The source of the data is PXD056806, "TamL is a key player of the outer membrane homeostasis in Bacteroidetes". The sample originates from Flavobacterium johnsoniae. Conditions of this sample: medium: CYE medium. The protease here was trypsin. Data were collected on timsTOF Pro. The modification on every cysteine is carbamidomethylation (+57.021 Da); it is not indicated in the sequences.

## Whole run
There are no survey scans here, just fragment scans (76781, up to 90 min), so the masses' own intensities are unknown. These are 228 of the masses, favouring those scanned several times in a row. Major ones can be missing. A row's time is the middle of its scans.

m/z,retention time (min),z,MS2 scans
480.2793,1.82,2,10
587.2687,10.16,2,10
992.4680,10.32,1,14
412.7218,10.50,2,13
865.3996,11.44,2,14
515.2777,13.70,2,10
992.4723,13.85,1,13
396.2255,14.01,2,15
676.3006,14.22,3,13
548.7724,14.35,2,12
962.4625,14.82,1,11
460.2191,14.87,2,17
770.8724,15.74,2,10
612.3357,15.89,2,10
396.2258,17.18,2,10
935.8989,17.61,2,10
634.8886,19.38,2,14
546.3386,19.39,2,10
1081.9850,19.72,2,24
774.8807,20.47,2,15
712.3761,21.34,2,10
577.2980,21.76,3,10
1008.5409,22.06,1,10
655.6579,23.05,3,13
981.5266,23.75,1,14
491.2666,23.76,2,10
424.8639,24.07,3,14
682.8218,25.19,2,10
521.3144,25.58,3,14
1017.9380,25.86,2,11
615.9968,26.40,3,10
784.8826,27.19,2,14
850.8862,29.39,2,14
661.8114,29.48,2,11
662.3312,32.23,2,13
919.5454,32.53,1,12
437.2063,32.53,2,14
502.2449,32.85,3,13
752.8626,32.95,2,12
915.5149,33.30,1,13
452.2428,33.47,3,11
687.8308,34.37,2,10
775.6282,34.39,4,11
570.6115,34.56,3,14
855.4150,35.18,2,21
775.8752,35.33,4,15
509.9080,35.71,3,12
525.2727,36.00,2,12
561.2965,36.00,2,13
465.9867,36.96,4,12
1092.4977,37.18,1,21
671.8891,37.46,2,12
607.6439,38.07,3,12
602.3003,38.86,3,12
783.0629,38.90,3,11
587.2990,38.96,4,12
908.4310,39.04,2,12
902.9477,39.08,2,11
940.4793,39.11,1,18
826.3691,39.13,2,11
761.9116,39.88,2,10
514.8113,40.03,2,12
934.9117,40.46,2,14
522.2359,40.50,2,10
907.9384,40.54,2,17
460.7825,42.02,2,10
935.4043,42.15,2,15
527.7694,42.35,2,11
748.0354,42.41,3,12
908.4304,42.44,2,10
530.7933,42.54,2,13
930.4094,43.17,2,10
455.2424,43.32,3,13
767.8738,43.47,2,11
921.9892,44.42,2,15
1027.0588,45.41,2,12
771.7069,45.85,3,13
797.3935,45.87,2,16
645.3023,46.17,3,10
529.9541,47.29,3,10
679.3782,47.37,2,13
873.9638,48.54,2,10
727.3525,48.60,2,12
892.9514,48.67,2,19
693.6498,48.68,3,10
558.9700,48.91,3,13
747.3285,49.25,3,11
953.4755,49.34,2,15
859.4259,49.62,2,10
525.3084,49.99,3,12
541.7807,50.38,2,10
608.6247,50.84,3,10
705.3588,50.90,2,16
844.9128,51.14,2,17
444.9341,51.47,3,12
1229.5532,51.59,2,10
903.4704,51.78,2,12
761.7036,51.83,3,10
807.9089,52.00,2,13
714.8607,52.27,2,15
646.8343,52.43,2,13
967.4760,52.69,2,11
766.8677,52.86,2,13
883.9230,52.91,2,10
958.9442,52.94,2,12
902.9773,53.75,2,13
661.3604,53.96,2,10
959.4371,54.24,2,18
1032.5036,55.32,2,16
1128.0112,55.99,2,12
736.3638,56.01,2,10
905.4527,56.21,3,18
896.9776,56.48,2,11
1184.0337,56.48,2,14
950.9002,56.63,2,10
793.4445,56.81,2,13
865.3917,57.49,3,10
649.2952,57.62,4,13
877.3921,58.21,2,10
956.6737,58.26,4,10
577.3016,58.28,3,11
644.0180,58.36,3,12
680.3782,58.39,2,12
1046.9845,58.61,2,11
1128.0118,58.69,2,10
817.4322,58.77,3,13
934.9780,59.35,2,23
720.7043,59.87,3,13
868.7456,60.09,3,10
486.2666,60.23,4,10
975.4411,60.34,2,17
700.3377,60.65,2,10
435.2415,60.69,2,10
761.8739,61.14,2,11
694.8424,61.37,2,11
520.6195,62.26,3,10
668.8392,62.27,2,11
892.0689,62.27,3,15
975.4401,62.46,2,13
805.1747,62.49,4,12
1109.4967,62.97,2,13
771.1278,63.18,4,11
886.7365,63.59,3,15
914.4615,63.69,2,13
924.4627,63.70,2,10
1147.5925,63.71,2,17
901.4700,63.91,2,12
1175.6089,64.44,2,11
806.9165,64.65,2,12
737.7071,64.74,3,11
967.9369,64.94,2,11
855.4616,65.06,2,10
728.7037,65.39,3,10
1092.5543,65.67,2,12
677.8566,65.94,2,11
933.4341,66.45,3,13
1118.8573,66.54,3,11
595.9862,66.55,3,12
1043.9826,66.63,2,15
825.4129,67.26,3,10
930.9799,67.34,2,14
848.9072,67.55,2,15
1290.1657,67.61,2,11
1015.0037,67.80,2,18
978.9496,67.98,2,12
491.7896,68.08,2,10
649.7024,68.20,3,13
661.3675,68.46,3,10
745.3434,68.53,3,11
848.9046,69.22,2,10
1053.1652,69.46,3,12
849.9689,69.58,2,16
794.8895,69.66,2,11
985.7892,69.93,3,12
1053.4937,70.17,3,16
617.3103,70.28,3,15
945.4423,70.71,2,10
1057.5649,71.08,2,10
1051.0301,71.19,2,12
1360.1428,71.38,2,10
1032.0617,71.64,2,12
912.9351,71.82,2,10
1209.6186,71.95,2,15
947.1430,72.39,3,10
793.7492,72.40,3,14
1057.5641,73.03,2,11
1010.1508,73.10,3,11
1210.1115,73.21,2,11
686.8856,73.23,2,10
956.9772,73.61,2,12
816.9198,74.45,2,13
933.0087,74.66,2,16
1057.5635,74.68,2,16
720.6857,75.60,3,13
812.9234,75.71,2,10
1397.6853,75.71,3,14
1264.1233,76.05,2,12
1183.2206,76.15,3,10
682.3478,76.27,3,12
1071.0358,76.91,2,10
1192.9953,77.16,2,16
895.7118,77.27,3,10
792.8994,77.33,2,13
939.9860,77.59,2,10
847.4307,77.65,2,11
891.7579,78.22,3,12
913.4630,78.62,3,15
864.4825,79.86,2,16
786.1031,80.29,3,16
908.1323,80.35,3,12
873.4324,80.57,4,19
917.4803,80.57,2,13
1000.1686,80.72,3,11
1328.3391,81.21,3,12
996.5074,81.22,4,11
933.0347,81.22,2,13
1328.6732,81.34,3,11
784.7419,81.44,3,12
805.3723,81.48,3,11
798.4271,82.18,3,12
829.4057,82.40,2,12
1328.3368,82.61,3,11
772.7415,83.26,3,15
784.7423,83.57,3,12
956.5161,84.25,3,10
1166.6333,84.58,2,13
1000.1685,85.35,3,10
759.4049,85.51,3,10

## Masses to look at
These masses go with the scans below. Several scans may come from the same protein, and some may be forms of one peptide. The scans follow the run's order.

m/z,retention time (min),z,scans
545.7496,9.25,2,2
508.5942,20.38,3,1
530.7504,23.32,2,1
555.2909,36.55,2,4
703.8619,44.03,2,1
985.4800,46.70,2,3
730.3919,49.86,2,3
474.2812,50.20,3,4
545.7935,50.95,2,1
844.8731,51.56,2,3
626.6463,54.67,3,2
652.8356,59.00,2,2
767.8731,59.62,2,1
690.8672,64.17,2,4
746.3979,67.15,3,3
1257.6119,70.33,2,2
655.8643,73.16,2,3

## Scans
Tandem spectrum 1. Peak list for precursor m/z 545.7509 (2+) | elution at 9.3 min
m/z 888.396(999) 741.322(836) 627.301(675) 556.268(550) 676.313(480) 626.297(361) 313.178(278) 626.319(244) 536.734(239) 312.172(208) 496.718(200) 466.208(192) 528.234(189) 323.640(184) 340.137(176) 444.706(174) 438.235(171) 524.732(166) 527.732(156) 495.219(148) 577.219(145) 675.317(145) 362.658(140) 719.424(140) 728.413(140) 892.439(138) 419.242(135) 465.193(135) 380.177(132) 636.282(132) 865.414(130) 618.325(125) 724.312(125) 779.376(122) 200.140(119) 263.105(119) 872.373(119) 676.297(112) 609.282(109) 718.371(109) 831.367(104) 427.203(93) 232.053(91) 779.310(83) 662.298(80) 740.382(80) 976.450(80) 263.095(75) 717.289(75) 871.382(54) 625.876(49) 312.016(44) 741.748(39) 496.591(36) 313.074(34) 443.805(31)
Proposed sequence: TTFDAQDHR
Assignment confidence: 99%
Could also be: nothing close
Assigned peaks:
m/z 888.396(999) [y7] 741.322(836) [y6] 627.301(675) [?] 556.268(550) [?] 676.313(480) [?] 626.297(361) [y5] 313.178(278) [?] 626.319(244) [?] 536.734(239) [precursor-H2O++] 312.172(208) [y2] 496.718(200) [?] 466.208(192) [?] 528.234(189) [?] 323.640(184) [?] 340.137(176) [?] 444.706(174) [y7++] 438.235(171) [?] 524.732(166) [?] 527.732(156) [?] 495.219(148) [y8++] 577.219(145) [?] 675.317(145) [?] 362.658(140) [y6-NH3++] 719.424(140) [?] 728.413(140) [?] 892.439(138) [?] 419.242(135) [?] 465.193(135) [b4] 380.177(132) [?] 636.282(132) [?] 865.414(130) [?] 618.325(125) [?] 724.312(125) [y6-NH3] 779.376(122) [?] 200.140(119) [?] 263.105(119) [?] 872.373(119) [?] 676.297(112) [?] 609.282(109) [y5-NH3] 718.371(109) [?] 831.367(104) [?] 427.203(93) [y3] 232.053(91) [?] 779.310(83) [b7] 662.298(80) [?] 740.382(80) [?] 976.450(80) [?] 263.095(75) [?] 717.289(75) [?] 871.382(54) [y7-NH3] 625.876(49) [?] 312.016(44) [?] 741.748(39) [?] 496.591(36) [?] 313.074(34) [?] 443.805(31) [?]

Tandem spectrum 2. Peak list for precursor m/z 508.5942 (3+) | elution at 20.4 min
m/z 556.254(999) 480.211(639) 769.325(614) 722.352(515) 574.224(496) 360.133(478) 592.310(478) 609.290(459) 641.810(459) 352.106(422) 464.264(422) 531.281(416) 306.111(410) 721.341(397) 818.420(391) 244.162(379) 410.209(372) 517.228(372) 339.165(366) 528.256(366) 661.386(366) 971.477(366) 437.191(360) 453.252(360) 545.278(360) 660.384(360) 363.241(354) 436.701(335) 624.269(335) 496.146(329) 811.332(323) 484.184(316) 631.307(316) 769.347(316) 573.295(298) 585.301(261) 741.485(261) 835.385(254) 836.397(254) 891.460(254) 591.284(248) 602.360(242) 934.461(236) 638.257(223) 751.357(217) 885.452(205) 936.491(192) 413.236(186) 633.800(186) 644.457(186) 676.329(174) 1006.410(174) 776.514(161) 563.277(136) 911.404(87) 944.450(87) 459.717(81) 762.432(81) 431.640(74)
Proposed sequence: QINPHVNEGYQPK
Assignment confidence: 99%
Could also be: nothing close
Assigned peaks:
m/z 556.254(999) [?] 480.211(639) [?] 769.325(614) [?] 722.352(515) [?] 574.224(496) [?] 360.133(478) [?] 592.310(478) [y5] 609.290(459) [?] 641.810(459) [y11++] 352.106(422) [?] 464.264(422) [?] 531.281(416) [?] 306.111(410) [?] 721.341(397) [y6] 818.420(391) [?] 244.162(379) [y2] 410.209(372) [?] 517.228(372) [?] 339.165(366) [b3-NH3] 528.256(366) [?] 661.386(366) [?] 971.477(366) [b9-H2O] 437.191(360) [?] 453.252(360) [b4] 545.278(360) [?] 660.384(360) [?] 363.241(354) [?] 436.701(335) [?] 624.269(335) [?] 496.146(329) [?] 811.332(323) [?] 484.184(316) [?] 631.307(316) [?] 769.347(316) [?] 573.295(298) [?] 585.301(261) [?] 741.485(261) [?] 835.385(254) [y7] 836.397(254) [?] 891.460(254) [?] 591.284(248) [?] 602.360(242) [?] 934.461(236) [y8] 638.257(223) [?] 751.357(217) [?] 885.452(205) [?] 936.491(192) [?] 413.236(186) [?] 633.800(186) [?] 644.457(186) [?] 676.329(174) [?] 1006.410(174) [?] 776.514(161) [?] 563.277(136) [?] 911.404(87) [?] 944.450(87) [?] 459.717(81) [?] 762.432(81) [?] 431.640(74) [?]

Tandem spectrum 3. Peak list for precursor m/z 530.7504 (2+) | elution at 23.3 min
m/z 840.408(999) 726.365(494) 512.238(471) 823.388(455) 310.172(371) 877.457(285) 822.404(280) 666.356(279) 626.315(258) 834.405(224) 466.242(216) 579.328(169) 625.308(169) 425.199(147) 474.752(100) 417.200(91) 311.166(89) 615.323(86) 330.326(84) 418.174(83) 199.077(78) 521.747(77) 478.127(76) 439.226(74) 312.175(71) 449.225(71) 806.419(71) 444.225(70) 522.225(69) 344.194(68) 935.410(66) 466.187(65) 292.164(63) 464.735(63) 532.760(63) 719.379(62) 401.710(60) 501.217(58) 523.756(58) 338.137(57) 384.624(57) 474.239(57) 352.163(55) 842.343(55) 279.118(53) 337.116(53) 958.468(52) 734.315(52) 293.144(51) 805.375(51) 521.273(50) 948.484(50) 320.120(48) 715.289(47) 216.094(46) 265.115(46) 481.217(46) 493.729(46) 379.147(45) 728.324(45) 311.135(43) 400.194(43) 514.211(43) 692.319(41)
Proposed sequence: GYNTISDYK
Assignment confidence: 99%
Could also be: nothing close
Assigned peaks:
m/z 840.408(999) [y7] 726.365(494) [y6] 512.238(471) [y4] 823.388(455) [y7-NH3] 310.172(371) [y2] 877.457(285) [?] 822.404(280) [y7-H2O] 666.356(279) [?] 626.315(258) [?] 834.405(224) [?] 466.242(216) [?] 579.328(169) [?] 625.308(169) [y5] 425.199(147) [y3] 474.752(100) [?] 417.200(91) [?] 311.166(89) [?] 615.323(86) [?] 330.326(84) [?] 418.174(83) [b4-H2O] 199.077(78) [?] 521.747(77) [precursor-H2O++] 478.127(76) [?] 439.226(74) [?] 312.175(71) [?] 449.225(71) [?] 806.419(71) [?] 444.225(70) [?] 522.225(69) [precursor-NH3++] 344.194(68) [?] 935.410(66) [?] 466.187(65) [?] 292.164(63) [y2-H2O] 464.735(63) [?] 532.760(63) [?] 719.379(62) [?] 401.710(60) [?] 501.217(58) [?] 523.756(58) [?] 338.137(57) [?] 384.624(57) [?] 474.239(57) [?] 352.163(55) [?] 842.343(55) [?] 279.118(53) [?] 337.116(53) [?] 958.468(52) [?] 734.315(52) [?] 293.144(51) [y2-NH3] 805.375(51) [?] 521.273(50) [?] 948.484(50) [?] 320.120(48) [?] 715.289(47) [?] 216.094(46) [?] 265.115(46) [?] 481.217(46) [?] 493.729(46) [y8-NH3++] 379.147(45) [?] 728.324(45) [?] 311.135(43) [?] 400.194(43) [?] 514.211(43) [?] 692.319(41) [?]

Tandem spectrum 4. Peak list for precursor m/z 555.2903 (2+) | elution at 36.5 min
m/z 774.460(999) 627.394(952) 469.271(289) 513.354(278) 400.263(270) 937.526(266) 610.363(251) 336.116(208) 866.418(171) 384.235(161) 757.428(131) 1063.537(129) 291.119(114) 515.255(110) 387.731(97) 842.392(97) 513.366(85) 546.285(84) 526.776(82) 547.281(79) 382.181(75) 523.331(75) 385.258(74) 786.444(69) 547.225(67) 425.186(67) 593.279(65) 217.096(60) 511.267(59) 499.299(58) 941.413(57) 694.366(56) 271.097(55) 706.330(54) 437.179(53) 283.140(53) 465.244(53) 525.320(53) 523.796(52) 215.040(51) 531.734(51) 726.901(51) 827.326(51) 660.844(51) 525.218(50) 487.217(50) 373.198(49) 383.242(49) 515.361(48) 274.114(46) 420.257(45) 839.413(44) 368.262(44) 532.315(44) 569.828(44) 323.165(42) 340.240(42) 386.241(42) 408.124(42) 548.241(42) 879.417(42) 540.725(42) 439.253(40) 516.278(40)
Proposed sequence: GDYFNIRPK
Assignment confidence: 99%
Could also be: nothing close
Assigned peaks:
m/z 774.460(999) [y6] 627.394(952) [y5] 469.271(289) [y7++] 513.354(278) [y4] 400.263(270) [y3] 937.526(266) [y7] 610.363(251) [y5-NH3] 336.116(208) [b3] 866.418(171) [b7] 384.235(161) [internal-NIR] 757.428(131) [y6-NH3] 1063.537(129) [?] 291.119(114) [?] 515.255(110) [?] 387.731(97) [y6++] 842.392(97) [?] 513.366(85) [?] 546.285(84) [precursor-H2O++] 526.776(82) [y8++] 547.281(79) [?] 382.181(75) [?] 523.331(75) [?] 385.258(74) [?] 786.444(69) [?] 547.225(67) [?] 425.186(67) [?] 593.279(65) [?] 217.096(60) [?] 511.267(59) [?] 499.299(58) [?] 941.413(57) [?] 694.366(56) [?] 271.097(55) [?] 706.330(54) [?] 437.179(53) [?] 283.140(53) [?] 465.244(53) [?] 525.320(53) [?] 523.796(52) [?] 215.040(51) [?] 531.734(51) [?] 726.901(51) [?] 827.326(51) [?] 660.844(51) [?] 525.218(50) [?] 487.217(50) [?] 373.198(49) [?] 383.242(49) [y3-NH3] 515.361(48) [?] 274.114(46) [?] 420.257(45) [?] 839.413(44) [?] 368.262(44) [?] 532.315(44) [?] 569.828(44) [?] 323.165(42) [?] 340.240(42) [?] 386.241(42) [?] 408.124(42) [?] 548.241(42) [?] 879.417(42) [?] 540.725(42) [?] 439.253(40) [?] 516.278(40) [?]

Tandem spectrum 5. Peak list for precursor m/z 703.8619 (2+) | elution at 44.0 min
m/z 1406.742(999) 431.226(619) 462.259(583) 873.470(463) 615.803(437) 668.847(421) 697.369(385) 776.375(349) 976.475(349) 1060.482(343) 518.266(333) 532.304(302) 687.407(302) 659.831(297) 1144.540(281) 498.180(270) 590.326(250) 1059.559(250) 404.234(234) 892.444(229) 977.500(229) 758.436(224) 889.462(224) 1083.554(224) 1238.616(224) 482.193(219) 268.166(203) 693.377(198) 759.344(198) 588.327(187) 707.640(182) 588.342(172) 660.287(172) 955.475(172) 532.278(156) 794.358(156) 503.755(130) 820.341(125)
Proposed sequence: APVYSLDQADTVK
Assignment confidence: 99%
Could also be: nothing close
Assigned peaks:
m/z 1406.742(999) [?] 431.226(619) [b4] 462.259(583) [y4] 873.470(463) [?] 615.803(437) [?] 668.847(421) [?] 697.369(385) [?] 776.375(349) [y7] 976.475(349) [y9] 1060.482(343) [b10] 518.266(333) [b5] 532.304(302) [?] 687.407(302) [?] 659.831(297) [y12-NH3++] 1144.540(281) [?] 498.180(270) [?] 590.326(250) [?] 1059.559(250) [?] 404.234(234) [?] 892.444(229) [?] 977.500(229) [?] 758.436(224) [?] 889.462(224) [y8] 1083.554(224) [?] 1238.616(224) [y11] 482.193(219) [?] 268.166(203) [b3] 693.377(198) [?] 759.344(198) [y7-NH3] 588.327(187) [?] 707.640(182) [?] 588.342(172) [?] 660.287(172) [?] 955.475(172) [?] 532.278(156) [?] 794.358(156) [?] 503.755(130) [?] 820.341(125) [?]

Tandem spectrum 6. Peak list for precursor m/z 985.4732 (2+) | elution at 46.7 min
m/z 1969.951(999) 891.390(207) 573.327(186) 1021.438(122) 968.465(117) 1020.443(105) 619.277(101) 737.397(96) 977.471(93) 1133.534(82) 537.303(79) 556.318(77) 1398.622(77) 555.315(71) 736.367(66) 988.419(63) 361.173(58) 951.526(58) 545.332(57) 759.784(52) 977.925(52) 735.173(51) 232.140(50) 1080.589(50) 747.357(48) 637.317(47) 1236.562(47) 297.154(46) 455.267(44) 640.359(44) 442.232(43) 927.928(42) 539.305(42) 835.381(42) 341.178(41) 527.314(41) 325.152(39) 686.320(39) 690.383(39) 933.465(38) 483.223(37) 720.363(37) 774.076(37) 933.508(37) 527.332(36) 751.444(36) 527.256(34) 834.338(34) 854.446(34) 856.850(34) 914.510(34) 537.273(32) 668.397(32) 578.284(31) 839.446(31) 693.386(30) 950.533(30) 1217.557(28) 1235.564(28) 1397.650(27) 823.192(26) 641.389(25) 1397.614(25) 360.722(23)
Proposed sequence: VTGTTIYTIEGNTNDTGGR
Assignment confidence: 90%
Could also be: nothing close
Assigned peaks:
m/z 1969.951(999) [precursor] 891.390(207) [y9] 573.327(186) [b6] 1021.438(122) [y10 iso1] 968.465(117) [?] 1020.443(105) [y10] 619.277(101) [y6] 737.397(96) [?] 977.471(93) [?] 1133.534(82) [y11] 537.303(79) [?] 556.318(77) [?] 1398.622(77) [?] 555.315(71) [b6-H2O] 736.367(66) [?] 988.419(63) [?] 361.173(58) [internal-TGTT] 951.526(58) [?] 545.332(57) [a6] 759.784(52) [?] 977.925(52) [?] 735.173(51) [?] 232.140(50) [y2] 1080.589(50) [?] 747.357(48) [y14-NH3++] 637.317(47) [?] 1236.562(47) [?] 297.154(46) [?] 455.267(44) [?] 640.359(44) [?] 442.232(43) [b5-H2O] 927.928(42) [?] 539.305(42) [?] 835.381(42) [?] 341.178(41) [b4-H2O] 527.314(41) [?] 325.152(39) [?] 686.320(39) [?] 690.383(39) [?] 933.465(38) [?] 483.223(37) [?] 720.363(37) [?] 774.076(37) [?] 933.508(37) [?] 527.332(36) [?] 751.444(36) [?] 527.256(34) [?] 834.338(34) [?] 854.446(34) [?] 856.850(34) [?] 914.510(34) [?] 537.273(32) [?] 668.397(32) [?] 578.284(31) [?] 839.446(31) [?] 693.386(30) [?] 950.533(30) [b9] 1217.557(28) [y12-NH3] 1235.564(28) [?] 1397.650(27) [?] 823.192(26) [?] 641.389(25) [?] 1397.614(25) [y13] 360.722(23) [?]

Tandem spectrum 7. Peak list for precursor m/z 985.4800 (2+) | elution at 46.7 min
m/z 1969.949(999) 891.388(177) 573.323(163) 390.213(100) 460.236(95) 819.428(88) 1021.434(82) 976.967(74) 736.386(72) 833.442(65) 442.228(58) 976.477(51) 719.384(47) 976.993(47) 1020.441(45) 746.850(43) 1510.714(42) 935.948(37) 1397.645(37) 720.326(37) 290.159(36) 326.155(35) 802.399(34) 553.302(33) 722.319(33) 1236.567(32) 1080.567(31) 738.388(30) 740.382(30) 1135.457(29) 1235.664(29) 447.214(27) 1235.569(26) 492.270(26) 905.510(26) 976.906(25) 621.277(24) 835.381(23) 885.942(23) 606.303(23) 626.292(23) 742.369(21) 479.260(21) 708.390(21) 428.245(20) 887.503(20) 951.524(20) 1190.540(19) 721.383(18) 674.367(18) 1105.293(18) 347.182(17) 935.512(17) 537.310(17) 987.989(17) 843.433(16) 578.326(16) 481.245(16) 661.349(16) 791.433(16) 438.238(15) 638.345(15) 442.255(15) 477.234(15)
Same precursor as scan 6 and at about the same time. Shared peaks include scan 6's b6, y9 and y10.
Proposed sequence: VTGTTIYTIEGNTNDTGGR
Assignment confidence: 90%
Could also be: nothing close
Assigned peaks:
m/z 1969.949(999) [precursor] 891.388(177) [y9] 573.323(163) [b6] 390.213(100) [y4] 460.236(95) [b5] 819.428(88) [b8-H2O] 1021.434(82) [?] 976.967(74) [precursor-NH3++] 736.386(72) [b7] 833.442(65) [?] 442.228(58) [b5-H2O] 976.477(51) [precursor-H2O++] 719.384(47) [?] 976.993(47) [?] 1020.441(45) [y10] 746.850(43) [y14-H2O++] 1510.714(42) [y14] 935.948(37) [y18++] 1397.645(37) [y13] 720.326(37) [y7] 290.159(36) [?] 326.155(35) [?] 802.399(34) [?] 553.302(33) [?] 722.319(33) [?] 1236.567(32) [?] 1080.567(31) [?] 738.388(30) [?] 740.382(30) [?] 1135.457(29) [?] 1235.664(29) [?] 447.214(27) [?] 1235.569(26) [?] 492.270(26) [?] 905.510(26) [?] 976.906(25) [?] 621.277(24) [?] 835.381(23) [?] 885.942(23) [?] 606.303(23) [?] 626.292(23) [?] 742.369(21) [?] 479.260(21) [?] 708.390(21) [a7] 428.245(20) [?] 887.503(20) [?] 951.524(20) [?] 1190.540(19) [?] 721.383(18) [?] 674.367(18) [?] 1105.293(18) [?] 347.182(17) [?] 935.512(17) [?] 537.310(17) [?] 987.989(17) [?] 843.433(16) [?] 578.326(16) [?] 481.245(16) [?] 661.349(16) [?] 791.433(16) [?] 438.238(15) [?] 638.345(15) [?] 442.255(15) [?] 477.234(15) [?]

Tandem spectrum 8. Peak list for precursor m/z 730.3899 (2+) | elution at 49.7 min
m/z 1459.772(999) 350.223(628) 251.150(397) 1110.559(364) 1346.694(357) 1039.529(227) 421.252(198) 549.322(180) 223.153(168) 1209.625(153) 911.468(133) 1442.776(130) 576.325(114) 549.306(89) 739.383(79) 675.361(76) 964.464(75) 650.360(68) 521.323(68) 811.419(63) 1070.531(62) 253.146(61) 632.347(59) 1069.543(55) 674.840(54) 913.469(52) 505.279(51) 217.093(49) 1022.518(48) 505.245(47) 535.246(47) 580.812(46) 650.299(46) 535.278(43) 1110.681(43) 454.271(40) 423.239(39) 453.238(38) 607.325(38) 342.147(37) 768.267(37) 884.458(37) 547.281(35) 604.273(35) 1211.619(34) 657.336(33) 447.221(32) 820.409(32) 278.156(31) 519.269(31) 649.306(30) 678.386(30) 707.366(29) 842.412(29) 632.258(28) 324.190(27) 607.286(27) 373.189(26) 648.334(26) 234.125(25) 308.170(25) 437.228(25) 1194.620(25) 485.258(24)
Proposed sequence: LHVAQTAYANLMK
Assignment confidence: 99%
Could also be: nothing close
Assigned peaks:
m/z 1459.772(999) [precursor] 350.223(628) [b3] 251.150(397) [b2] 1110.559(364) [y10] 1346.694(357) [y12] 1039.529(227) [y9] 421.252(198) [b4] 549.322(180) [b5] 223.153(168) [a2] 1209.625(153) [y11] 911.468(133) [y8] 1442.776(130) [?] 576.325(114) [y5] 549.306(89) [?] 739.383(79) [y6] 675.361(76) [?] 964.464(75) [?] 650.360(68) [b6] 521.323(68) [a5] 811.419(63) [?] 1070.531(62) [?] 253.146(61) [?] 632.347(59) [b6-H2O] 1069.543(55) [b10] 674.840(54) [?] 913.469(52) [?] 505.279(51) [y4] 217.093(49) [?] 1022.518(48) [?] 505.245(47) [?] 535.246(47) [?] 580.812(46) [?] 650.299(46) [?] 535.278(43) [b10++] 1110.681(43) [?] 454.271(40) [?] 423.239(39) [?] 453.238(38) [?] 607.325(38) [?] 342.147(37) [?] 768.267(37) [?] 884.458(37) [b8] 547.281(35) [y10-NH3++] 604.273(35) [?] 1211.619(34) [?] 657.336(33) [b12++] 447.221(32) [?] 820.409(32) [?] 278.156(31) [y2] 519.269(31) [?] 649.306(30) [?] 678.386(30) [?] 707.366(29) [?] 842.412(29) [?] 632.258(28) [?] 324.190(27) [?] 607.286(27) [?] 373.189(26) [?] 648.334(26) [b12-H2O++] 234.125(25) [?] 308.170(25) [internal-HVA] 437.228(25) [?] 1194.620(25) [?] 485.258(24) [?]

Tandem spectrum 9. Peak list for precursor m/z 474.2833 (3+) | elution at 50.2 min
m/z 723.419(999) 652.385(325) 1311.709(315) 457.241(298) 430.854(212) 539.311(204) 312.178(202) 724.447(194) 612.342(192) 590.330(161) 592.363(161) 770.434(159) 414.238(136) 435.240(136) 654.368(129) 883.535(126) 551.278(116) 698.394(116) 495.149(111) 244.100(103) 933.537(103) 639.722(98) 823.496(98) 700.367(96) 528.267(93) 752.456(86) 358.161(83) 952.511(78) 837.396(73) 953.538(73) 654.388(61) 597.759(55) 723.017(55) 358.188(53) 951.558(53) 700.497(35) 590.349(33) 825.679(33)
Proposed sequence: IKDIEVAINLHR
Assignment confidence: 99%
Could also be: nothing close
Assigned peaks:
m/z 723.419(999) [y6] 652.385(325) [y5] 1311.709(315) [?] 457.241(298) [?] 430.854(212) [?] 539.311(204) [y4] 312.178(202) [y2] 724.447(194) [?] 612.342(192) [?] 590.330(161) [y10++] 592.363(161) [?] 770.434(159) [?] 414.238(136) [?] 435.240(136) [?] 654.368(129) [y11++] 883.535(126) [?] 551.278(116) [?] 698.394(116) [?] 495.149(111) [?] 244.100(103) [?] 933.537(103) [y8-H2O] 639.722(98) [?] 823.496(98) [?] 700.367(96) [?] 528.267(93) [?] 752.456(86) [?] 358.161(83) [internal-DIE] 952.511(78) [?] 837.396(73) [?] 953.538(73) [?] 654.388(61) [?] 597.759(55) [?] 723.017(55) [?] 358.188(53) [?] 951.558(53) [?] 700.497(35) [?] 590.349(33) [?] 825.679(33) [?]

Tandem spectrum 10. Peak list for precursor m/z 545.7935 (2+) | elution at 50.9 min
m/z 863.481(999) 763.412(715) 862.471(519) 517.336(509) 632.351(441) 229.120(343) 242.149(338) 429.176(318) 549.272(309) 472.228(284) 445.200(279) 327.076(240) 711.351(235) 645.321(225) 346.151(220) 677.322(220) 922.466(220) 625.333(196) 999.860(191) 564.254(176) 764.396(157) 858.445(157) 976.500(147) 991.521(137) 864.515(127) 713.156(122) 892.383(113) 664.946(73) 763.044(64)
Proposed sequence: VEVMDVVTAK
Assignment confidence: 99%
Could also be: nothing close
Assigned peaks:
m/z 863.481(999) [?] 763.412(715) [y7] 862.471(519) [y8] 517.336(509) [y5] 632.351(441) [y6] 229.120(343) [b2] 242.149(338) [?] 429.176(318) [?] 549.272(309) [?] 472.228(284) [?] 445.200(279) [?] 327.076(240) [?] 711.351(235) [?] 645.321(225) [?] 346.151(220) [?] 677.322(220) [?] 922.466(220) [?] 625.333(196) [?] 999.860(191) [?] 564.254(176) [?] 764.396(157) [?] 858.445(157) [?] 976.500(147) [?] 991.521(137) [y9] 864.515(127) [?] 713.156(122) [?] 892.383(113) [?] 664.946(73) [?] 763.044(64) [?]

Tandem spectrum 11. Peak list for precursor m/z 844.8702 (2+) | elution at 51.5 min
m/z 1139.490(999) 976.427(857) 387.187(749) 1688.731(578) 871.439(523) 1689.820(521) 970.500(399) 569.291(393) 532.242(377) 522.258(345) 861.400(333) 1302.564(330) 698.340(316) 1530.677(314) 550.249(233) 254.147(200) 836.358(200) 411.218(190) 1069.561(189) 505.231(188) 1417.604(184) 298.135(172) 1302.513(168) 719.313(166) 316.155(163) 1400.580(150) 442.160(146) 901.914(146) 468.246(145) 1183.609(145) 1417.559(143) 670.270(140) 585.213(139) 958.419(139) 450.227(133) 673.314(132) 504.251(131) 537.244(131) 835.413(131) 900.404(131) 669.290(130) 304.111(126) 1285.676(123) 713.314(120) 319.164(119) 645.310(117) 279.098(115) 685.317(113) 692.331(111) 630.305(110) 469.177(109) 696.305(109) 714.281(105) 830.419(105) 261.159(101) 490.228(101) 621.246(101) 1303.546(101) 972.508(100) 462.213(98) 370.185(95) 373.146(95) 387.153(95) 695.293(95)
Proposed sequence: ASLDYYDYETGTYK
Assignment confidence: 99%
Could also be: nothing close
Assigned peaks:
m/z 1139.490(999) [y9] 976.427(857) [y8] 387.187(749) [b4] 1688.731(578) [precursor] 871.439(523) [?] 1689.820(521) [?] 970.500(399) [?] 569.291(393) [y5] 532.242(377) [b5-H2O] 522.258(345) [a5] 861.400(333) [y7] 1302.564(330) [y10] 698.340(316) [y6] 1530.677(314) [y12] 550.249(233) [b5] 254.147(200) [b3-H2O] 836.358(200) [precursor-NH3++] 411.218(190) [y3] 1069.561(189) [?] 505.231(188) [?] 1417.604(184) [?] 298.135(172) [?] 1302.513(168) [?] 719.313(166) [?] 316.155(163) [?] 1400.580(150) [y11-NH3] 442.160(146) [internal-DYY] 901.914(146) [?] 468.246(145) [y4] 1183.609(145) [?] 1417.559(143) [y11] 670.270(140) [?] 585.213(139) [?] 958.419(139) [y8-H2O] 450.227(133) [y4-H2O] 673.314(132) [?] 504.251(131) [?] 537.244(131) [?] 835.413(131) [?] 900.404(131) [?] 669.290(130) [?] 304.111(126) [?] 1285.676(123) [?] 713.314(120) [b6] 319.164(119) [?] 645.310(117) [?] 279.098(115) [internal-DY] 685.317(113) [a6] 692.331(111) [?] 630.305(110) [?] 469.177(109) [?] 696.305(109) [?] 714.281(105) [?] 830.419(105) [?] 261.159(101) [?] 490.228(101) [?] 621.246(101) [?] 1303.546(101) [?] 972.508(100) [?] 462.213(98) [?] 370.185(95) [?] 373.146(95) [?] 387.153(95) [?] 695.293(95) [b6-H2O]
Likely co-fragmented peptide: SESTTNVVNIYGNYK (2+), giving b3 304.111, y8 970.500, y9 1069.561, y10 1183.609

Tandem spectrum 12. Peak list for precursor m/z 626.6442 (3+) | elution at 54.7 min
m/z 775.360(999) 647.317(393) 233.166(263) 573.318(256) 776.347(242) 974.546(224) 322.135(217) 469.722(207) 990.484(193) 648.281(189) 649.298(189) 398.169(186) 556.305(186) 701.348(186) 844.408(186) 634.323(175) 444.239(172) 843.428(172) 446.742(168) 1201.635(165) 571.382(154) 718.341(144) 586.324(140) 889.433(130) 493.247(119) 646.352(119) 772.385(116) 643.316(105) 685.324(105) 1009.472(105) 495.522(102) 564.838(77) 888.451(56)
Proposed sequence: SEKVQEAAFLGAYSYSK
Assignment confidence: 90%
Could also be: nothing close
Assigned peaks:
m/z 775.360(999) [y7] 647.317(393) [?] 233.166(263) [?] 573.318(256) [?] 776.347(242) [?] 974.546(224) [?] 322.135(217) [?] 469.722(207) [?] 990.484(193) [b9] 648.281(189) [?] 649.298(189) [?] 398.169(186) [?] 556.305(186) [?] 701.348(186) [b6] 844.408(186) [?] 634.323(175) [?] 444.239(172) [b4] 843.428(172) [b8] 446.742(168) [?] 1201.635(165) [?] 571.382(154) [?] 718.341(144) [y6] 586.324(140) [?] 889.433(130) [?] 493.247(119) [?] 646.352(119) [?] 772.385(116) [b7] 643.316(105) [?] 685.324(105) [?] 1009.472(105) [?] 495.522(102) [?] 564.838(77) [?] 888.451(56) [y8]

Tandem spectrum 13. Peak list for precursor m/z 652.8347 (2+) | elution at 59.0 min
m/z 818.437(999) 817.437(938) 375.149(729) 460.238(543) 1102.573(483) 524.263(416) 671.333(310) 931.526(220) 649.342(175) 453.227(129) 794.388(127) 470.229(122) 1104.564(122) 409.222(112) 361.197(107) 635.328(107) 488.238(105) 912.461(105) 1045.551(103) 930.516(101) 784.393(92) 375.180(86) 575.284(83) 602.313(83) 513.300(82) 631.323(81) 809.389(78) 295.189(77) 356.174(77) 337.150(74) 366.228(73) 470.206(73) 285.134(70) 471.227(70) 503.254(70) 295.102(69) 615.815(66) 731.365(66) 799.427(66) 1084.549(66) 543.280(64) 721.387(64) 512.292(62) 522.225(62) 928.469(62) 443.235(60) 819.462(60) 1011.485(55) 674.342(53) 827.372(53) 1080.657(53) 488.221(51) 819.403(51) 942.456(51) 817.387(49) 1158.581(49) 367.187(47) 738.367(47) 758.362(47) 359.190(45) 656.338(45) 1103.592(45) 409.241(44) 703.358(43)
Proposed sequence: TTGDIPAHFAFK
Assignment confidence: 99%
Could also be: nothing close
Assigned peaks:
m/z 818.437(999) [?] 817.437(938) [y7] 375.149(729) [b4] 460.238(543) [a5] 1102.573(483) [y10] 524.263(416) [internal-PAHFA] 671.333(310) [internal-PAHFAF] 931.526(220) [?] 649.342(175) [y5] 453.227(129) [internal-PAHF] 794.388(127) [?] 470.229(122) [b5-H2O] 1104.564(122) [?] 409.222(112) [y7++] 361.197(107) [?] 635.328(107) [?] 488.238(105) [b5] 912.461(105) [?] 1045.551(103) [y9] 930.516(101) [y8] 784.393(92) [?] 375.180(86) [?] 575.284(83) [?] 602.313(83) [y11++] 513.300(82) [?] 631.323(81) [?] 809.389(78) [?] 295.189(77) [?] 356.174(77) [internal-AHF] 337.150(74) [?] 366.228(73) [?] 470.206(73) [?] 285.134(70) [?] 471.227(70) [?] 503.254(70) [?] 295.102(69) [?] 615.815(66) [?] 731.365(66) [?] 799.427(66) [?] 1084.549(66) [y10-H2O] 543.280(64) [y10-NH3++] 721.387(64) [?] 512.292(62) [y4] 522.225(62) [?] 928.469(62) [?] 443.235(60) [?] 819.462(60) [?] 1011.485(55) [b10] 674.342(53) [?] 827.372(53) [?] 1080.657(53) [?] 488.221(51) [?] 819.403(51) [?] 942.456(51) [?] 817.387(49) [?] 1158.581(49) [?] 367.187(47) [?] 738.367(47) [?] 758.362(47) [?] 359.190(45) [?] 656.338(45) [b7] 1103.592(45) [?] 409.241(44) [?] 703.358(43) [y6-NH3]

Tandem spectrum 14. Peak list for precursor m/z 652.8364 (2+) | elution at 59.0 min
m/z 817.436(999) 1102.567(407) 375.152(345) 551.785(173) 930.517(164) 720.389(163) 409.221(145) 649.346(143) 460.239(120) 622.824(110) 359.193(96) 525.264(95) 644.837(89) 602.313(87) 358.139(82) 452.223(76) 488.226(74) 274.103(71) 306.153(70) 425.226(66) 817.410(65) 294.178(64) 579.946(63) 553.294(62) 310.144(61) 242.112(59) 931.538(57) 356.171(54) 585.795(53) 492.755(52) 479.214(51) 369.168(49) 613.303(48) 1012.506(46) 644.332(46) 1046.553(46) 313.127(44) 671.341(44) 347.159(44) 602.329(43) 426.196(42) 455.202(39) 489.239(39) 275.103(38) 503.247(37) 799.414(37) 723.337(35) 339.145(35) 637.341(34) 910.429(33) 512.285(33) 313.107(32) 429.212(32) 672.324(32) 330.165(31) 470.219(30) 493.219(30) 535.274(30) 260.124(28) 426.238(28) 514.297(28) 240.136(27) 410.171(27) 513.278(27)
The same precursor as scan 13 and at about the same time. Shared peaks include scan 13's b5, y4, y5, y7, y7++, y8, y10 and y11++.
Proposed sequence: TTGDIPAHFAFK
Assignment confidence: 99%
Could also be: nothing close
Assigned peaks:
m/z 817.436(999) [y7] 1102.567(407) [y10] 375.152(345) [b4] 551.785(173) [y10++] 930.517(164) [y8] 720.389(163) [y6] 409.221(145) [y7++] 649.346(143) [y5] 460.239(120) [a5] 622.824(110) [?] 359.193(96) [?] 525.264(95) [?] 644.837(89) [?] 602.313(87) [y11++] 358.139(82) [?] 452.223(76) [?] 488.226(74) [b5] 274.103(71) [internal-TGD] 306.153(70) [?] 425.226(66) [?] 817.410(65) [?] 294.178(64) [y2] 579.946(63) [?] 553.294(62) [?] 310.144(61) [?] 242.112(59) [b3-H2O] 931.538(57) [?] 356.171(54) [internal-AHF] 585.795(53) [?] 492.755(52) [?] 479.214(51) [?] 369.168(49) [?] 613.303(48) [?] 1012.506(46) [?] 644.332(46) [precursor-NH3++] 1046.553(46) [?] 313.127(44) [?] 671.341(44) [?] 347.159(44) [a4] 602.329(43) [?] 426.196(42) [?] 455.202(39) [?] 489.239(39) [?] 275.103(38) [?] 503.247(37) [?] 799.414(37) [?] 723.337(35) [?] 339.145(35) [?] 637.341(34) [?] 910.429(33) [?] 512.285(33) [y4] 313.107(32) [?] 429.212(32) [?] 672.324(32) [?] 330.165(31) [?] 470.219(30) [b5-H2O] 493.219(30) [?] 535.274(30) [?] 260.124(28) [b3] 426.238(28) [?] 514.297(28) [?] 240.136(27) [?] 410.171(27) [?] 513.278(27) [?]

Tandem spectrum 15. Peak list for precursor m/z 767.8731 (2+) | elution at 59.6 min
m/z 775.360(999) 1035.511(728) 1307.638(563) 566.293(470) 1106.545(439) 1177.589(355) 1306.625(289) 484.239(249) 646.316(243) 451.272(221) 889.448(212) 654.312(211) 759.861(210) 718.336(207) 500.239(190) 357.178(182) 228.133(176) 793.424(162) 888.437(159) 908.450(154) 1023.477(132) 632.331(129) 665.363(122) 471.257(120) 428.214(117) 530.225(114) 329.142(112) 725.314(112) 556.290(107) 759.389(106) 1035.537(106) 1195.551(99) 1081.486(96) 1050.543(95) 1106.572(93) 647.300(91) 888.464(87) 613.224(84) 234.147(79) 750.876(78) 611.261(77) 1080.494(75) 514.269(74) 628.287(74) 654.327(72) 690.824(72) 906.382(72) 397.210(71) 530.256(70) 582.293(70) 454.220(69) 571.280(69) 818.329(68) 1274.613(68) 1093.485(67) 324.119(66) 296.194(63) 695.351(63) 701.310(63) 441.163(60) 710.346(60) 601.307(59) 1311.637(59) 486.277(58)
Proposed sequence: VQEAAFLGAYSYSK selected as M+1
Assignment confidence: 90%
Could also be: nothing close
Assigned peaks:
m/z 775.360(999) [y7] 1035.511(728) [y9] 1307.638(563) [y12 iso1] 566.293(470) [?] 1106.545(439) [y10] 1177.589(355) [y11] 1306.625(289) [y12] 484.239(249) [y4] 646.316(243) [b6] 451.272(221) [?] 889.448(212) [y8 iso1] 654.312(211) [?] 759.861(210) [?] 718.336(207) [y6] 500.239(190) [?] 357.178(182) [b3] 228.133(176) [b2] 793.424(162) [?] 888.437(159) [y8] 908.450(154) [?] 1023.477(132) [?] 632.331(129) [?] 665.363(122) [?] 471.257(120) [?] 428.214(117) [b4] 530.225(114) [?] 329.142(112) [internal-QEA] 725.314(112) [?] 556.290(107) [?] 759.389(106) [b7] 1035.537(106) [?] 1195.551(99) [?] 1081.486(96) [?] 1050.543(95) [?] 1106.572(93) [?] 647.300(91) [y5] 888.464(87) [?] 613.224(84) [?] 234.147(79) [y2] 750.876(78) [?] 611.261(77) [?] 1080.494(75) [?] 514.269(74) [?] 628.287(74) [?] 654.327(72) [?] 690.824(72) [?] 906.382(72) [?] 397.210(71) [y3] 530.256(70) [?] 582.293(70) [?] 454.220(69) [?] 571.280(69) [?] 818.329(68) [?] 1274.613(68) [?] 1093.485(67) [?] 324.119(66) [?] 296.194(63) [?] 695.351(63) [?] 701.310(63) [y6-NH3] 441.163(60) [?] 710.346(60) [?] 601.307(59) [?] 1311.637(59) [?] 486.277(58) [?]

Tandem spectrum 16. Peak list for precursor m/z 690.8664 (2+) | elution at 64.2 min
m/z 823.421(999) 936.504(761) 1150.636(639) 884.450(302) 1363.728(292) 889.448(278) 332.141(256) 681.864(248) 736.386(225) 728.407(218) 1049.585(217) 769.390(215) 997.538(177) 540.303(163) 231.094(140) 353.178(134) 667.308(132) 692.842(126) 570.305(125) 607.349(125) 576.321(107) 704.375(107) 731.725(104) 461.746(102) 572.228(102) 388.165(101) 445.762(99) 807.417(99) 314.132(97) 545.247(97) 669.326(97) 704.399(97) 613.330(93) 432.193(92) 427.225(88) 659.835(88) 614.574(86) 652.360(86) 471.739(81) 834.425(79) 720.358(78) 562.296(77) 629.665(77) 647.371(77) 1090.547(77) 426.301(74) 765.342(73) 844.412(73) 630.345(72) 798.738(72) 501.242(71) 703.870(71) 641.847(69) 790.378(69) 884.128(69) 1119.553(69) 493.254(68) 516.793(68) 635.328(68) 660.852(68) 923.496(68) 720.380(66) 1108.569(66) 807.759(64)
Proposed sequence: TETLLSESYLPK
Assignment confidence: 99%
Could also be: nothing close
Assigned peaks:
m/z 823.421(999) [y7] 936.504(761) [y8] 1150.636(639) [y10] 884.450(302) [?] 1363.728(292) [?] 889.448(278) [?] 332.141(256) [b3] 681.864(248) [precursor-H2O++] 736.386(225) [y6] 728.407(218) [?] 1049.585(217) [y9] 769.390(215) [?] 997.538(177) [?] 540.303(163) [b5-H2O] 231.094(140) [b2] 353.178(134) [?] 667.308(132) [?] 692.842(126) [?] 570.305(125) [?] 607.349(125) [y5] 576.321(107) [?] 704.375(107) [?] 731.725(104) [?] 461.746(102) [?] 572.228(102) [?] 388.165(101) [?] 445.762(99) [?] 807.417(99) [?] 314.132(97) [b3-H2O] 545.247(97) [?] 669.326(97) [?] 704.399(97) [?] 613.330(93) [?] 432.193(92) [?] 427.225(88) [b4-H2O] 659.835(88) [?] 614.574(86) [?] 652.360(86) [?] 471.739(81) [?] 834.425(79) [?] 720.358(78) [?] 562.296(77) [?] 629.665(77) [?] 647.371(77) [?] 1090.547(77) [?] 426.301(74) [?] 765.342(73) [?] 844.412(73) [?] 630.345(72) [?] 798.738(72) [?] 501.242(71) [?] 703.870(71) [?] 641.847(69) [?] 790.378(69) [?] 884.128(69) [?] 1119.553(69) [b10-H2O] 493.254(68) [?] 516.793(68) [?] 635.328(68) [?] 660.852(68) [?] 923.496(68) [?] 720.380(66) [?] 1108.569(66) [?] 807.759(64) [?]

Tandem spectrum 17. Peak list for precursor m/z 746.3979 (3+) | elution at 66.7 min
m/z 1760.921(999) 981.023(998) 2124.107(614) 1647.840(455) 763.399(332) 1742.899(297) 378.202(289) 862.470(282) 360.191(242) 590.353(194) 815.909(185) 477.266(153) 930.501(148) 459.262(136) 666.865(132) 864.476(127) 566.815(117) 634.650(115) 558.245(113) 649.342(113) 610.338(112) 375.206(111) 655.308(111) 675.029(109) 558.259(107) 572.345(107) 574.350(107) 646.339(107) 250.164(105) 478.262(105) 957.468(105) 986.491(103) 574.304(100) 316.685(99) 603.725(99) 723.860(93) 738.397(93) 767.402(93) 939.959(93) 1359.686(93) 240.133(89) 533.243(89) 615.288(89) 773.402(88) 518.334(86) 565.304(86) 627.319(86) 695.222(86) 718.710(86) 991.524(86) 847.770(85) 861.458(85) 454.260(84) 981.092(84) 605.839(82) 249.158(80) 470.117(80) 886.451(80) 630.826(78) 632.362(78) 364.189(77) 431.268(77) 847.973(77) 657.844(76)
Against scan 10, the neutral mass is about 1146.60 Da heavier. The peaks in common include scan 10's y6, y7, y8 and y9.
Proposed sequence: LYTVINNSNKVEVMDVVTAK
Assignment confidence: 99%
Could also be: nothing close
Assigned peaks:
m/z 1760.921(999) [y16] 981.023(998) [y18++] 2124.107(614) [y19] 1647.840(455) [y15] 763.399(332) [y7] 1742.899(297) [y16-H2O] 378.202(289) [b3] 862.470(282) [y8] 360.191(242) [b3-H2O] 590.353(194) [b5] 815.909(185) [y15-NH3++] 477.266(153) [b4] 930.501(148) [y17++] 459.262(136) [b4-H2O] 666.865(132) [y12++] 864.476(127) [?] 566.815(117) [?] 634.650(115) [?] 558.245(113) [?] 649.342(113) [?] 610.338(112) [?] 375.206(111) [?] 655.308(111) [?] 675.029(109) [?] 558.259(107) [?] 572.345(107) [b5-H2O] 574.350(107) [?] 646.339(107) [?] 250.164(105) [y5-H2O++] 478.262(105) [?] 957.468(105) [?] 986.491(103) [?] 574.304(100) [b10++] 316.685(99) [y6++] 603.725(99) [?] 723.860(93) [?] 738.397(93) [?] 767.402(93) [y14++] 939.959(93) [?] 1359.686(93) [?] 240.133(89) [?] 533.243(89) [?] 615.288(89) [?] 773.402(88) [?] 518.334(86) [?] 565.304(86) [b10-H2O++] 627.319(86) [?] 695.222(86) [?] 718.710(86) [?] 991.524(86) [y9] 847.770(85) [?] 861.458(85) [?] 454.260(84) [?] 981.092(84) [?] 605.839(82) [?] 249.158(80) [a2] 470.117(80) [?] 886.451(80) [?] 630.826(78) [?] 632.362(78) [y6] 364.189(77) [internal-YTV] 431.268(77) [?] 847.973(77) [?] 657.844(76) [?]

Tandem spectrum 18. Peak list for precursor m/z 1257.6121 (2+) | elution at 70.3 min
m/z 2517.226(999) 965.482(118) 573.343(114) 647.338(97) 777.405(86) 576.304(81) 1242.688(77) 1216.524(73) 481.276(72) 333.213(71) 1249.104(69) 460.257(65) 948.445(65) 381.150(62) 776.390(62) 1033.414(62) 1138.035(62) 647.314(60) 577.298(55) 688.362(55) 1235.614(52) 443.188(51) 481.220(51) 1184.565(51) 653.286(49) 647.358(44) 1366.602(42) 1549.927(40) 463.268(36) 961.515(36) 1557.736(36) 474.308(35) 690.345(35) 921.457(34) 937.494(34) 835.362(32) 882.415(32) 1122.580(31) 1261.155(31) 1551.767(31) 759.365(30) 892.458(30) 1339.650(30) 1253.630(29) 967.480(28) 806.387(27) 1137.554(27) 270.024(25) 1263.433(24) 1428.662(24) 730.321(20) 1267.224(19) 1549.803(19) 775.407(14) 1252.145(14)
Proposed sequence: LQAFIDNYPNSEYLAQANESVK
Assignment confidence: 90%
Could also be: nothing close
Assigned peaks:
m/z 2517.226(999) [?] 965.482(118) [b8] 573.343(114) [b5] 647.338(97) [y6] 777.405(86) [?] 576.304(81) [y5] 1242.688(77) [?] 1216.524(73) [?] 481.276(72) [?] 333.213(71) [y3] 1249.104(69) [precursor-NH3++] 460.257(65) [b4] 948.445(65) [b8-NH3] 381.150(62) [?] 776.390(62) [?] 1033.414(62) [?] 1138.035(62) [?] 647.314(60) [?] 577.298(55) [?] 688.362(55) [b6] 1235.614(52) [?] 443.188(51) [internal-QANE] 481.220(51) [?] 1184.565(51) [?] 653.286(49) [?] 647.358(44) [?] 1366.602(42) [?] 1549.927(40) [?] 463.268(36) [?] 961.515(36) [?] 1557.736(36) [?] 474.308(35) [?] 690.345(35) [?] 921.457(34) [?] 937.494(34) [?] 835.362(32) [?] 882.415(32) [?] 1122.580(31) [y10] 1261.155(31) [?] 1551.767(31) [?] 759.365(30) [?] 892.458(30) [?] 1339.650(30) [?] 1253.630(29) [?] 967.480(28) [?] 806.387(27) [?] 1137.554(27) [?] 270.024(25) [?] 1263.433(24) [?] 1428.662(24) [?] 730.321(20) [?] 1267.224(19) [?] 1549.803(19) [?] 775.407(14) [y7] 1252.145(14) [?]

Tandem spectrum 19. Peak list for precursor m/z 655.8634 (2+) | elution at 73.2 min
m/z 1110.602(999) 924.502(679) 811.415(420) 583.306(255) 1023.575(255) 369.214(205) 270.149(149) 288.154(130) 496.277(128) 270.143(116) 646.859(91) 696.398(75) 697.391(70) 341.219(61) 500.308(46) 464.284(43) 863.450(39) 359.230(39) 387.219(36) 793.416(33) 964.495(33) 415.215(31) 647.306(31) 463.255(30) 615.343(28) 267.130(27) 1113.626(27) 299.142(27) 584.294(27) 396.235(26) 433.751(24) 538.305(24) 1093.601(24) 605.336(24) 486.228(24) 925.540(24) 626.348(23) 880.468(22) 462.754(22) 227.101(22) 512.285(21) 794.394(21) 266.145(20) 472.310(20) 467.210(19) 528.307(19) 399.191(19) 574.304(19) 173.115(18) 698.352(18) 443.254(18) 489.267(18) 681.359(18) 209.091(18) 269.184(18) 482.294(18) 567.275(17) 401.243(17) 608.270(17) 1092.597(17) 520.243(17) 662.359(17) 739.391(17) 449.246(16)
Proposed sequence: TVSVIDLSTFTK
Assignment confidence: 99%
Could also be: nothing close
Assigned peaks:
m/z 1110.602(999) [y10] 924.502(679) [y8] 811.415(420) [y7] 583.306(255) [y5] 1023.575(255) [y9] 369.214(205) [b4-H2O] 270.149(149) [?] 288.154(130) [b3] 496.277(128) [y4] 270.143(116) [b3-H2O] 646.859(91) [precursor-H2O++] 696.398(75) [y6] 697.391(70) [?] 341.219(61) [?] 500.308(46) [b5] 464.284(43) [?] 863.450(39) [?] 359.230(39) [a4] 387.219(36) [b4] 793.416(33) [y7-H2O] 964.495(33) [?] 415.215(31) [internal-SVID] 647.306(31) [?] 463.255(30) [?] 615.343(28) [b6] 267.130(27) [?] 1113.626(27) [?] 299.142(27) [?] 584.294(27) [?] 396.235(26) [?] 433.751(24) [?] 538.305(24) [?] 1093.601(24) [?] 605.336(24) [y11++] 486.228(24) [?] 925.540(24) [?] 626.348(23) [?] 880.468(22) [?] 462.754(22) [y8++] 227.101(22) [?] 512.285(21) [y9++] 794.394(21) [y7-NH3] 266.145(20) [?] 472.310(20) [a5] 467.210(19) [?] 528.307(19) [?] 399.191(19) [?] 574.304(19) [?] 173.115(18) [?] 698.352(18) [?] 443.254(18) [?] 489.267(18) [?] 681.359(18) [?] 209.091(18) [?] 269.184(18) [?] 482.294(18) [b5-H2O] 567.275(17) [?] 401.243(17) [?] 608.270(17) [?] 1092.597(17) [y10-H2O] 520.243(17) [?] 662.359(17) [?] 739.391(17) [?] 449.246(16) [?]

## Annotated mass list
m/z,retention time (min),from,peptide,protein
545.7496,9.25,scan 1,TTFDAQDHR,Aldo/keto reductase (A5FGY2)
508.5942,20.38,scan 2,QINPHVNEGYQPK,Aldo/keto reductase (A5FGY2)
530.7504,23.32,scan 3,GYNTISDYK,Beta-barrel assembly machine subunit BamD (A0A1M5MAH7)
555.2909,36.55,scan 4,GDYFNIRPK,DNA-binding beta-propeller fold protein YncE (A0A1M5FMB6)
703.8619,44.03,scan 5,APVYSLDQADTVK,Beta-barrel assembly machine subunit BamD (A0A1M5MAH7)
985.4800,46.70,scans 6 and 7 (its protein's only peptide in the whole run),VTGTTIYTIEGNTNDTGGR,CHAP domain containing protein (A5FI76) (rests on one peptide)
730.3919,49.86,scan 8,LHVAQTAYANLMK,Beta-barrel assembly machine subunit BamD (A0A1M5MAH7)
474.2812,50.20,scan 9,IKDIEVAINLHR,DNA-binding beta-propeller fold protein YncE (A0A1M5FMB6)
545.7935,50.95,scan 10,VEVMDVVTAK,DNA-binding beta-propeller fold protein YncE (A0A1M5FMB6)
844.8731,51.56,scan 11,ASLDYYDYETGTYK,DNA-binding beta-propeller fold protein YncE (A0A1M5FMB6)
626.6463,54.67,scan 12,SEKVQEAAFLGAYSYSK,Beta-barrel assembly machine subunit BamD (A0A1M5MAH7)
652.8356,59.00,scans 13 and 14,TTGDIPAHFAFK,DNA-binding beta-propeller fold protein YncE (A0A1M5FMB6)
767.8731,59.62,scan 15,VQEAAFLGAYSYSK selected as M+1,Beta-barrel assembly machine subunit BamD (A0A1M5MAH7)
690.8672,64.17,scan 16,TETLLSESYLPK,DNA-binding beta-propeller fold protein YncE (A0A1M5FMB6)
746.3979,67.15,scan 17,LYTVINNSNKVEVMDVVTAK,DNA-binding beta-propeller fold protein YncE (A0A1M5FMB6)
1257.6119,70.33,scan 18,LQAFIDNYPNSEYLAQANESVK,Beta-barrel assembly machine subunit BamD (A0A1M5MAH7)
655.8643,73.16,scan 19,TVSVIDLSTFTK,DNA-binding beta-propeller fold protein YncE (A0A1M5FMB6)

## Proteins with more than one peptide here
- Scans 1 and 2: 2 peptides of Aldo/keto reductase (Fjoh_2503, A5FGY2). These scans cover residues 86-98 and 217-225 of its 328 residues.
- Scans 3, 5, 8, 12, 15 and 18: 6 peptides of Beta-barrel assembly machine subunit BamD (SAMN05444388_104107, A0A1M5MAH7). These scans cover residues 99-115, 117-129, 134-155, 171-179 and 225-237 of its 264 residues.
- Scans 4, 9, 10, 11, 13, 14, 16, 17 and 19: 8 peptides of DNA-binding beta-propeller fold protein YncE (SAMN05444388_10112, A0A1M5FMB6). These scans cover residues 59-72, 101-120, 206-229, 244-252, 306-317 and 366-377 of its 385 residues.